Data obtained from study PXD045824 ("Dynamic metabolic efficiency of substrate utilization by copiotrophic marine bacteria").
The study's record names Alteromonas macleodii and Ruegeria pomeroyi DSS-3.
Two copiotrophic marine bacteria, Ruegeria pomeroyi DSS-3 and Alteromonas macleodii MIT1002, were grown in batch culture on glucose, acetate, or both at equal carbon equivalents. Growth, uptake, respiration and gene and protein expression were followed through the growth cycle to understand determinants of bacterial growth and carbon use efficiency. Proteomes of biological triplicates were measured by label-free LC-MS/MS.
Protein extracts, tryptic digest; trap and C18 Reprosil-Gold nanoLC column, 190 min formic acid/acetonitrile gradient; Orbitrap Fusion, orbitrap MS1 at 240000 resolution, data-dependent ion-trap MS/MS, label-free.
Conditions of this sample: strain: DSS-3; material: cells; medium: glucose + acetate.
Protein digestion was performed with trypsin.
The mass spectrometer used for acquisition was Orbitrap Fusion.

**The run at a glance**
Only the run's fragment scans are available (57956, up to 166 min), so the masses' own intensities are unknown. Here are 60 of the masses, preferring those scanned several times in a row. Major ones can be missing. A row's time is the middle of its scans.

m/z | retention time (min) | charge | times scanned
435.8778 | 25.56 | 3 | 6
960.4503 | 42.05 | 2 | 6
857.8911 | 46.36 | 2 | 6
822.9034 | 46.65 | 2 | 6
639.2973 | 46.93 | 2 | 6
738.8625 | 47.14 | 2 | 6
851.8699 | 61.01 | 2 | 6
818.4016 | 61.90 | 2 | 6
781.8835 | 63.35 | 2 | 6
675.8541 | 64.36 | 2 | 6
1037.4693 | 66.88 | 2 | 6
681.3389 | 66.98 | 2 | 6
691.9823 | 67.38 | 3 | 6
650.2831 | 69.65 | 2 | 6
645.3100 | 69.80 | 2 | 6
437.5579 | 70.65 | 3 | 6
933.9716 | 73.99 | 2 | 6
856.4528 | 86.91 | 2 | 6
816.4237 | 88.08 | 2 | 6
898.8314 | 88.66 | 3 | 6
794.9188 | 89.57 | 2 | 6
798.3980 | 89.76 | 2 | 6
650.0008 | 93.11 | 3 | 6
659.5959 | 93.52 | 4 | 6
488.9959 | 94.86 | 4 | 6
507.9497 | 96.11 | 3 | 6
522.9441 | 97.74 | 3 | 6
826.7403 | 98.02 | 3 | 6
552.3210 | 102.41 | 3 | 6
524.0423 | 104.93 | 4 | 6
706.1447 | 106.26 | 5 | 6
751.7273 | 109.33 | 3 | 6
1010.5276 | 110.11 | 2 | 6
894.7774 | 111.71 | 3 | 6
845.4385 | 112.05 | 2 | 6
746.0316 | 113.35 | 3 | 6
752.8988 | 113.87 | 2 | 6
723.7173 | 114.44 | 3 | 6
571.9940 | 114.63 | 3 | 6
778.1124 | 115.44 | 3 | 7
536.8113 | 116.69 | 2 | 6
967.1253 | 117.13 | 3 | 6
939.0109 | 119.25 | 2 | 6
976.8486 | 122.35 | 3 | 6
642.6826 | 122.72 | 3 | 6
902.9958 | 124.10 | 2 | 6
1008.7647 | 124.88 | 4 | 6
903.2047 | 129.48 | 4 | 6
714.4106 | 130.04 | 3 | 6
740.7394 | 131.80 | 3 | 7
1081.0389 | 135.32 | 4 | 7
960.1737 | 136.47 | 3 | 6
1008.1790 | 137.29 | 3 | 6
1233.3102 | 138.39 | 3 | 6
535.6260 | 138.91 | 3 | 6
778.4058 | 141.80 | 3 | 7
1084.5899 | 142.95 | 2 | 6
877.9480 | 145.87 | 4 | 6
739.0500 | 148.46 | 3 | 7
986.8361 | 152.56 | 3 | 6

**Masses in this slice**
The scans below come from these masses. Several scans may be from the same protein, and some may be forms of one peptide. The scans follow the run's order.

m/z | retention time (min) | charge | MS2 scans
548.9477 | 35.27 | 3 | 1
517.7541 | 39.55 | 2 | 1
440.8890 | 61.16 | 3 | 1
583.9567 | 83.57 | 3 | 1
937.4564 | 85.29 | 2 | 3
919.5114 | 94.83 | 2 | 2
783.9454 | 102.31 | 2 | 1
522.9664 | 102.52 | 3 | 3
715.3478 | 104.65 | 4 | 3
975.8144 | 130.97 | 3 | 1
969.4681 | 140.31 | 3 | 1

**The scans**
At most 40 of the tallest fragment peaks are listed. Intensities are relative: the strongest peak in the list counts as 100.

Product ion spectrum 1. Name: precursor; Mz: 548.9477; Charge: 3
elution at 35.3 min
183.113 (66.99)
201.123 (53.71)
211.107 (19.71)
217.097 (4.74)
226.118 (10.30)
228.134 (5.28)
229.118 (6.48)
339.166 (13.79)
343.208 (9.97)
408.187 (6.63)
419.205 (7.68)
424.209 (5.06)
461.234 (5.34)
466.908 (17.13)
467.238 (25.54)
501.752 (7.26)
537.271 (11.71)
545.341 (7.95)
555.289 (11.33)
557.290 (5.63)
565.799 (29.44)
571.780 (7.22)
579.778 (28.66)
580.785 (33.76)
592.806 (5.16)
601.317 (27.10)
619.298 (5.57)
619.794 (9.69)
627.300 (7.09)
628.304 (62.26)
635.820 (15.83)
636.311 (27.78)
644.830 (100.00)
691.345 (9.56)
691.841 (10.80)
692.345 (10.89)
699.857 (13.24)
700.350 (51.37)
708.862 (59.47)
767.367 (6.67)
Assignment: EVQSAGQERDRLEK (highly likely)
Peak identities: 545.34 is y4 | 565.80 is y9^2+ | 601.32 is y10^2+ | 644.83 is y11^2+ | 708.86 is y12^2+ | 229.12 is b2 | 557.29 is y9-NH3^2+ | 592.81 is y10-NH3^2+ | 699.86 is y12-H2O^2+ | 700.35 is y12-NH3^2+ | 211.11 is b2-H2O | 339.17 is b3-H2O | 619.79 is b11-H2O^2+ | 201.12 is a2 | 228.13 is VQ internal

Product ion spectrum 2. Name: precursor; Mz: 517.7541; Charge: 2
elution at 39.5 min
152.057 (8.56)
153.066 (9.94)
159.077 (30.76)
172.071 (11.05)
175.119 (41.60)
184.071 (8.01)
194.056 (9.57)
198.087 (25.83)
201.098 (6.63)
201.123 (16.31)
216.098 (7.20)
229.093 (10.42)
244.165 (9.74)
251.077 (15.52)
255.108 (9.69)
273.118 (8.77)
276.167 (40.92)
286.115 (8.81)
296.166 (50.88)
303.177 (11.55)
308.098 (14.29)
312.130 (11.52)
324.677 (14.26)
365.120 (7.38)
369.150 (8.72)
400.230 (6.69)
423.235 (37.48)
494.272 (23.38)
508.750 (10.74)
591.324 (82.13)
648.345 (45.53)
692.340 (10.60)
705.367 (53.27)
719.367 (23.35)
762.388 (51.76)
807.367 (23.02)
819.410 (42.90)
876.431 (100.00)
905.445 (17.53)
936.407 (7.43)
Assignment: GTGGGGGPAFTR (almost certain)
Peak identities: 175.12 is y1 | 276.17 is y2 | 423.24 is y3 | 494.27 is y4 | 591.32 is y5 | 648.35 is y6 | 324.68 is y6^2+ | 705.37 is y7 | 762.39 is y8 | 819.41 is y9 | 876.43 is y10 | 159.08 is b2 | 216.10 is b3 | 273.12 is b4 | 198.09 is b3-H2O | 255.11 is b4-H2O | 312.13 is b5-H2O | 369.15 is b6-H2O | 508.75 is p-H2O^2+ | 172.07 is GGG internal | 229.09 is GGGG internal

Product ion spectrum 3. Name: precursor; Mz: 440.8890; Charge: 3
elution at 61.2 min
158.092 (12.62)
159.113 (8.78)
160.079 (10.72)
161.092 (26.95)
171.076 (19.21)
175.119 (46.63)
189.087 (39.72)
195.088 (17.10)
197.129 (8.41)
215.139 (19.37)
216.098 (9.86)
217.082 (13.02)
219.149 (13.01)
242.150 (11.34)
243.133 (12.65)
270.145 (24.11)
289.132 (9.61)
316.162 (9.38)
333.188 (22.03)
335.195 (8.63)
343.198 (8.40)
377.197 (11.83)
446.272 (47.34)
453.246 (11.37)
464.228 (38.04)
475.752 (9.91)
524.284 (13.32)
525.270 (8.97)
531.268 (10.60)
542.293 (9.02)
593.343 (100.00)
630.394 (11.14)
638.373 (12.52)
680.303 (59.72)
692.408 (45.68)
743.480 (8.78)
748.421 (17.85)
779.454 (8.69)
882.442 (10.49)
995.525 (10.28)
Assignment: QTIQAVSESAMR (almost certain)
Peak identities: 175.12 is y1 | 377.20 is y3 | 464.23 is y4 | 680.30 is y6 | 343.20 is b3 | 542.29 is b5 | 158.09 is y1-NH3 | 289.13 is y2-NH3 | 453.25 is b4-H2O | 524.28 is b5-H2O | 525.27 is b5-NH3

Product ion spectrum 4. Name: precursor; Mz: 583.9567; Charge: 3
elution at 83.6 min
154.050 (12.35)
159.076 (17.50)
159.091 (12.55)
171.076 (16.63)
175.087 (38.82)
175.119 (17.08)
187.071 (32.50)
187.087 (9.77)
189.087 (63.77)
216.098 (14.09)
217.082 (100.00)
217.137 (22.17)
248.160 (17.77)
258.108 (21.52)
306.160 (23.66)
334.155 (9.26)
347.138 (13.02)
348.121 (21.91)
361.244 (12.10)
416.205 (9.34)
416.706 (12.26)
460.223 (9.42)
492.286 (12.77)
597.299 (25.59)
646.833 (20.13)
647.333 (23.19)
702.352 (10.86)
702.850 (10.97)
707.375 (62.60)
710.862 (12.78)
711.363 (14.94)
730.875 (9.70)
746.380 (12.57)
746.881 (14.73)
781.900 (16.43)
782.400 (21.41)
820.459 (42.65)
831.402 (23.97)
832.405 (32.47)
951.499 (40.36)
Assignment: GEAAQVLEEAEGYRAR at M+1 (highly likely)
Peak identities: 175.12 is y1 | 597.30 is y10^2+ | 646.83 is y11^2+ | 710.86 is y12^2+ | 746.38 is y13^2+ | 781.90 is y14^2+ | 187.07 is b2 | 258.11 is b3 | 702.35 is y12-NH3^2+ | 159.08 is a2 | 647.33 is y11^2+ iso1 | 702.85 is y12-NH3^2+ iso1 | 711.36 is y12^2+ iso1 | 746.88 is y13^2+ iso1 | 782.40 is y14^2+ iso1

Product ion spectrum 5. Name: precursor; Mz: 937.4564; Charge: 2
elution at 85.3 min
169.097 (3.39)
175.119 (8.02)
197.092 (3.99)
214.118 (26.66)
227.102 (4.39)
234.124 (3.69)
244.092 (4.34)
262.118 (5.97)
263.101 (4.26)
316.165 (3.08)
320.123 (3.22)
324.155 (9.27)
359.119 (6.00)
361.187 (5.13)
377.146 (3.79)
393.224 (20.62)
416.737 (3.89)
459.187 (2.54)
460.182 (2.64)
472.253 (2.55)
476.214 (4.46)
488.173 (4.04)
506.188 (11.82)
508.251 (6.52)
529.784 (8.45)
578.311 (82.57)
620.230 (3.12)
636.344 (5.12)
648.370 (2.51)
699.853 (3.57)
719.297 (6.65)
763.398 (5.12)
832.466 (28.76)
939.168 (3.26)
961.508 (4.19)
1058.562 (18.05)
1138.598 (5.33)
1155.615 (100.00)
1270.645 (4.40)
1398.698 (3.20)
Assignment: VNFDGADPPEPVKDAFR (almost certain)
Peak identities: 175.12 is y1 | 393.22 is y3 | 508.25 is y4 | 636.34 is y5 | 832.47 is y7 | 961.51 is y8 | 1058.56 is y9 | 529.78 is y9^2+ | 1155.62 is y10 | 578.31 is y10^2+ | 1270.65 is y11 | 1398.70 is y13 | 699.85 is y13^2+ | 214.12 is b2 | 361.19 is b3 | 476.21 is b4 | 719.30 is b7 | 472.25 is y8-H2O^2+ | 197.09 is b2-NH3 | 459.19 is b4-NH3 | 227.10 is PE internal | 234.12 is NF-CO internal | 244.09 is DGA internal | 262.12 is NF internal | 263.10 is FD internal | 320.12 is FDG internal | 324.16 is PPE internal | 359.12 is DGAD internal | 377.15 is NFD internal | 648.37 is PPEPVK internal

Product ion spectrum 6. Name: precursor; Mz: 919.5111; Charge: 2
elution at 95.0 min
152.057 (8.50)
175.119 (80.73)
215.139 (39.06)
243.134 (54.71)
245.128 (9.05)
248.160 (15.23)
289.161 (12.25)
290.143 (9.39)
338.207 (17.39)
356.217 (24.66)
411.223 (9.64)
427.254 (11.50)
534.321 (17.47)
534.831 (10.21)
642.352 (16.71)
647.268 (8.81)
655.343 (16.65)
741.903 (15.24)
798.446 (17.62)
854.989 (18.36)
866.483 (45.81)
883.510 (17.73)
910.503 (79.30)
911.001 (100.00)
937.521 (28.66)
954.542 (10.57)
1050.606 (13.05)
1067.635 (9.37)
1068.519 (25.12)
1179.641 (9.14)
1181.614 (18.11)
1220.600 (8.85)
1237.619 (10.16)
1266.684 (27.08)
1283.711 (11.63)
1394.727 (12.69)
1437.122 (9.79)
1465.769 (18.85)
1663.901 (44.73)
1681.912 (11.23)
Assignment: EIIAQSELAPILNRDR (almost certain)
Peak identities: 175.12 is y1 | 290.14 is y2 | 883.51 is y7 | 954.54 is y8 | 1067.64 is y9 | 534.32 is y9^2+ | 1283.71 is y11 | 741.90 is y13^2+ | 798.45 is y14^2+ | 854.99 is y15^2+ | 243.13 is b2 | 356.22 is b3 | 427.25 is b4 | 1663.90 is b15 | 866.48 is y7-NH3 | 937.52 is y8-NH3 | 1050.61 is y9-NH3 | 1179.64 is y10-NH3 | 1266.68 is y11-NH3 | 1394.73 is y12-NH3 | 1465.77 is y13-NH3 | 338.21 is b3-H2O | 215.14 is a2 | 910.50 is p-H2O^2+ | 911.00 is p-NH3^2+ | 411.22 is ELAP internal

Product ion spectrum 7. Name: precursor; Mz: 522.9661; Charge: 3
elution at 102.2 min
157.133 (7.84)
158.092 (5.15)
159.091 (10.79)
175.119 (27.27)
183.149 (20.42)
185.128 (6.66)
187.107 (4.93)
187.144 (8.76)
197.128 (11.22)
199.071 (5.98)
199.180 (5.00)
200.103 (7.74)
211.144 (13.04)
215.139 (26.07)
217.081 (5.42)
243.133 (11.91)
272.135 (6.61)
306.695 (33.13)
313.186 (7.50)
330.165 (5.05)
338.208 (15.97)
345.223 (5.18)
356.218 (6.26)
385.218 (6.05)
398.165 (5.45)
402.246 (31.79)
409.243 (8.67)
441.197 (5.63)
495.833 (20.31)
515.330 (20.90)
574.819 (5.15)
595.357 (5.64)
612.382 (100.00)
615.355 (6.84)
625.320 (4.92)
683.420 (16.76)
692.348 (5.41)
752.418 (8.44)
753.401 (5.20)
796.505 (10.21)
Relative to scan 6, this peptide measures about 271.13 Da lighter. Recurring here: scan 6's b2, b3 and y1. Shifted by that mass: that scan's y7 to 612.38 (y5 here), y8 to 683.42 (y6 here), y9 to 796.51 (y7 here).
Assignment: EIIAQSELAPILNR (almost certain)
Peak identities: 175.12 is y1 | 402.25 is y3 | 515.33 is y4 | 612.38 is y5 | 306.70 is y5^2+ | 683.42 is y6 | 796.51 is y7 | 243.13 is b2 | 356.22 is b3 | 158.09 is y1-NH3 | 272.14 is y2-NH3 | 385.22 is y3-NH3 | 595.36 is y5-NH3 | 338.21 is b3-H2O | 409.24 is b4-H2O | 625.32 is b6-NH3 | 215.14 is a2 | 157.13 is IA-CO internal | 183.15 is PI-CO internal | 185.13 is IA internal | 199.07 is SE-H2O internal | 200.10 is AQ internal | 211.14 is PI internal | 217.08 is SE internal | 313.19 is IAQ internal | 330.17 is SEL internal

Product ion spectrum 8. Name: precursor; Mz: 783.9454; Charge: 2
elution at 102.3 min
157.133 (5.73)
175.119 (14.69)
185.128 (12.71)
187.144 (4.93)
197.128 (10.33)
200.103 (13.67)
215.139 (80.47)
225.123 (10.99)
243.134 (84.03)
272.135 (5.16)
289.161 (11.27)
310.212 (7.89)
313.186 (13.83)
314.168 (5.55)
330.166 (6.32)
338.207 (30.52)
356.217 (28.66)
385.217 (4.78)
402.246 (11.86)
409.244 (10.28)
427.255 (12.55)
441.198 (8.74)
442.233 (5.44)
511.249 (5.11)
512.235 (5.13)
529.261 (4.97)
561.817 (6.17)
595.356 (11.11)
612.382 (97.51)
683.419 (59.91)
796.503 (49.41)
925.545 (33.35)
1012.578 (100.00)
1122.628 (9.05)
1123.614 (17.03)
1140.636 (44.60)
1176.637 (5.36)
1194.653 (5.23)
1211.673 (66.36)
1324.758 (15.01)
Same neutral mass as scan 7, in a different charge state and at about the same time. Shared peaks include that scan's b2, b3, y1, y3, y5, y6 and y7.
Assignment: EIIAQSELAPILNR (almost certain)
Peak identities: 175.12 is y1 | 289.16 is y2 | 402.25 is y3 | 612.38 is y5 | 683.42 is y6 | 796.50 is y7 | 925.55 is y8 | 1012.58 is y9 | 1140.64 is y10 | 1211.67 is y11 | 1324.76 is y12 | 243.13 is b2 | 356.22 is b3 | 427.26 is b4 | 272.14 is y2-NH3 | 385.22 is y3-NH3 | 595.36 is y5-NH3 | 1122.63 is y10-H2O | 1123.61 is y10-NH3 | 561.82 is y10-H2O^2+ | 1194.65 is y11-NH3 | 225.12 is b2-H2O | 338.21 is b3-H2O | 409.24 is b4-H2O | 215.14 is a2 | 157.13 is IA-CO internal | 185.13 is IA internal | 200.10 is AQ internal | 313.19 is IAQ internal | 314.17 is ELA internal | 330.17 is SEL internal

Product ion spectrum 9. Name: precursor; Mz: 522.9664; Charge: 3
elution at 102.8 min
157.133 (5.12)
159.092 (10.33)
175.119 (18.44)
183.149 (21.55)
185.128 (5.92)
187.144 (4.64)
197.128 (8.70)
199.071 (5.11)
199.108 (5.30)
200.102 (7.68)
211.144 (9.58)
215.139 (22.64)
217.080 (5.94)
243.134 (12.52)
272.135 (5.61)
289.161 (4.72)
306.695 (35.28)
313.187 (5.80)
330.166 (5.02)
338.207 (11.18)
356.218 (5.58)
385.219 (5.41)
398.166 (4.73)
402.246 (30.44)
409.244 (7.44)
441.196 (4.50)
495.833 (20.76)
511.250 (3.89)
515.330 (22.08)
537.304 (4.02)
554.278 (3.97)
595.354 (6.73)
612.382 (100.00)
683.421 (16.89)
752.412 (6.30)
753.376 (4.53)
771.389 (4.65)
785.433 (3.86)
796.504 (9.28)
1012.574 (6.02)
Same precursor as scan 7. The peaks in common include scan 7's b3, y1, y3, y4, y5, y5^2+, y6 and y7.
Assignment: EIIAQSELAPILNR (almost certain)
Peak identities: 175.12 is y1 | 289.16 is y2 | 402.25 is y3 | 515.33 is y4 | 612.38 is y5 | 306.70 is y5^2+ | 683.42 is y6 | 796.50 is y7 | 1012.57 is y9 | 243.13 is b2 | 356.22 is b3 | 771.39 is b7 | 272.14 is y2-NH3 | 385.22 is y3-NH3 | 595.35 is y5-NH3 | 338.21 is b3-H2O | 409.24 is b4-H2O | 537.30 is b5-H2O | 753.38 is b7-H2O | 215.14 is a2 | 157.13 is IA-CO internal | 183.15 is PI-CO internal | 185.13 is IA internal | 199.07 is SE-H2O internal | 200.10 is AQ internal | 211.14 is PI internal | 217.08 is SE internal | 313.19 is IAQ internal | 330.17 is SEL internal

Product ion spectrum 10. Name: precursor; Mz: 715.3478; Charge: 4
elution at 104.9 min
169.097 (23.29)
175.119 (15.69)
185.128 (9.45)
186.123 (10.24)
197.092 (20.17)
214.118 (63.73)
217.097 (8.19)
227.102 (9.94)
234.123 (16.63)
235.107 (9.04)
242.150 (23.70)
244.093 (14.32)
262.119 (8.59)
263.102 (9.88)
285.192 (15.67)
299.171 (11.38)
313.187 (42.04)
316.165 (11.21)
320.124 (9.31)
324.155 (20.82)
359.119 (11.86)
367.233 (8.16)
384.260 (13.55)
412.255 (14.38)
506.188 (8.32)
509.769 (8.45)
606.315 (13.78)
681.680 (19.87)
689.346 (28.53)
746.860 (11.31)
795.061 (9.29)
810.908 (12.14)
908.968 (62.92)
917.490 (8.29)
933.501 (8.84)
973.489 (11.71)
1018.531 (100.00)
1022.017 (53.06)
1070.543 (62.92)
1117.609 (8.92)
Against scan 5, this peptide measures about 984.46 Da heavier. Shared peaks include scan 5's b2 and y1. Moved by the same mass, divided by the ion's charge: scan 5's y9^2+ to 1022.02 (y18^2+ here), y10^2+ to 1070.54 (y19^2+ here).
Assignment: VNFDGADPPEPVKDAFREVQSAGQER (highly likely)
Peak identities: 175.12 is y1 | 324.16 is y6^2+ | 689.35 is y12^2+ | 746.86 is y13^2+ | 810.91 is y14^2+ | 908.97 is y16^2+ | 606.32 is y16^3+ | 973.49 is y17^2+ | 1022.02 is y18^2+ | 681.68 is y18^3+ | 1070.54 is y19^2+ | 795.06 is y22^3+ | 214.12 is b2 | 197.09 is b2-NH3 | 186.12 is a2 | 227.10 is PE internal | 234.12 is NF-CO internal | 235.11 is FD-CO internal | 244.09 is DGA internal | 262.12 is NF internal | 263.10 is FD internal | 320.12 is FDG internal | 359.12 is DGAD internal

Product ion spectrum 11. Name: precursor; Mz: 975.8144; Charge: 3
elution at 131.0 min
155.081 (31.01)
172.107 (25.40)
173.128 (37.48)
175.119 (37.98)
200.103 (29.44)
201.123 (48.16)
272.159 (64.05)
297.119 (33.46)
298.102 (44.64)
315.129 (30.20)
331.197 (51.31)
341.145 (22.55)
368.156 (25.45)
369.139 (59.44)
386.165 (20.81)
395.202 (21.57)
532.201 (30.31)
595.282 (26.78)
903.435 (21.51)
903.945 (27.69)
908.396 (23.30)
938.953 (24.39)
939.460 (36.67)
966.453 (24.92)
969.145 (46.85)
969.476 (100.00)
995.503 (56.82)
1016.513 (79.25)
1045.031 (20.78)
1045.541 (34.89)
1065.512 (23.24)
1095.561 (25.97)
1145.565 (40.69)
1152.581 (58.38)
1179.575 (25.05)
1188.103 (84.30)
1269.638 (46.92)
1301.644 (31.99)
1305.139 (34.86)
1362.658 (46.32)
Assignment: QADAYANTVLAGARGEAAQVLEEAEGYR at M+2 (almost certain)
Peak identities: 175.12 is y1 | 395.20 is y3 | 595.28 is y5 | 966.45 is y8 | 1065.51 is y9 | 903.44 is y17^2+ | 938.95 is y18^2+ | 995.50 is y19^2+ | 1045.03 is y20^2+ | 1095.56 is y21^2+ | 1152.58 is y22^2+ | 1188.10 is y23^2+ | 1269.64 is y24^2+ | 1305.14 is y25^2+ | 1362.66 is y26^2+ | 200.10 is b2 | 315.13 is b3 | 386.17 is b4 | 1179.58 is y23-NH3^2+ | 297.12 is b3-H2O | 298.10 is b3-NH3 | 368.16 is b4-H2O | 369.14 is b4-NH3 | 532.20 is b5-NH3 | 172.11 is a2 | 969.15 is p-H2O^3+ | 969.48 is p-NH3^3+ | 173.13 is TV-CO internal | 201.12 is TV internal | 939.46 is y18^2+ iso1 | 1045.54 is y20^2+ iso1

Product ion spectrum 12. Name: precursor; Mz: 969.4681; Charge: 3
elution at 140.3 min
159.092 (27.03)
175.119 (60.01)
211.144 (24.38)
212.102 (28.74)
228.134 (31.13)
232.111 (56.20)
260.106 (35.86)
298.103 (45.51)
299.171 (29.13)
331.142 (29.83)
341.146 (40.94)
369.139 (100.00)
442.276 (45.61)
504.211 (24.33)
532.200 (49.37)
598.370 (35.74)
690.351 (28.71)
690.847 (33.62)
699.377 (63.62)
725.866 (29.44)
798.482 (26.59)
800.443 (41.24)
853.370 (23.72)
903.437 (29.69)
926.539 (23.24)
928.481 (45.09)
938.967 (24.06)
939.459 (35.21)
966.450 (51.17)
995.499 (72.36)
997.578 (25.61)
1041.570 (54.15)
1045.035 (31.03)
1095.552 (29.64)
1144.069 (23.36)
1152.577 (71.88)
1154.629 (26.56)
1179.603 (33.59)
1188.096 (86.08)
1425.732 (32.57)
Assignment: [-17.0265]-QADAYANTVLAGARGEAAQVLEEAEGYR (highly likely)
Peak identities: 175.12 is y1 | 853.37 is y7 | 966.45 is y8 | 903.44 is y17^2+ | 938.97 is y18^2+ | 995.50 is y19^2+ | 1045.04 is y20^2+ | 1095.55 is y21^2+ | 1152.58 is y22^2+ | 1188.10 is y23^2+ | 298.10 is b3 | 369.14 is b4 | 532.20 is b5 | 1144.07 is y22-NH3^2+ | 341.15 is a4 | 228.13 is QV internal | 299.17 is AQV internal
Probably mixed in: ALDMLSLERPAIDWVAQAQSLGVPAVR, charge 3, m/z 969.52; its peaks: 442.28 is y4 | 798.48 is y8 | 926.54 is y9 | 997.58 is y10 | 1425.73 is b13

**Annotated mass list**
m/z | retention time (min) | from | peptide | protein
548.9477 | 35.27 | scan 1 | EVQSAGQERDRLEK | Protein HflK (Q5LTT3)
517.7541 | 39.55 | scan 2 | GTGGGGGPAFTR | Protein HflK (Q5LTT3)
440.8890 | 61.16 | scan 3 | QTIQAVSESAMR | Protein HflK (Q5LTT3)
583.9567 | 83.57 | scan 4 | GEAAQVLEEAEGYRAR at M+1 | Protein HflK (Q5LTT3)
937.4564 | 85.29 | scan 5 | VNFDGADPPEPVKDAFR | Protein HflK (Q5LTT3)
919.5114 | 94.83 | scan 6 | EIIAQSELAPILNRDR | Protein HflK (Q5LTT3)
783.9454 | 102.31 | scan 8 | EIIAQSELAPILNR | Protein HflK (Q5LTT3)
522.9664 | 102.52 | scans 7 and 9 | EIIAQSELAPILNR | Protein HflK (Q5LTT3)
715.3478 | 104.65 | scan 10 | VNFDGADPPEPVKDAFREVQSAGQER | Protein HflK (Q5LTT3)
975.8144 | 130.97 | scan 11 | QADAYANTVLAGARGEAAQVLEEAEGYR at M+2 | Protein HflK (Q5LTT3)
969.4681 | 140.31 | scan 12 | [-17.0265]-QADAYANTVLAGARGEAAQVLEEAEGYR | Protein HflK (Q5LTT3)

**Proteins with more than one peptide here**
- Scans 1, 2, 3, 4, 5, 6, 7, 8, 9, 10, 11 and 12: 9 peptides of Protein HflK (SPO1329, Q5LTT3). These scans cover residues 71-82, 194-221 and 248-308 of its 383 residues.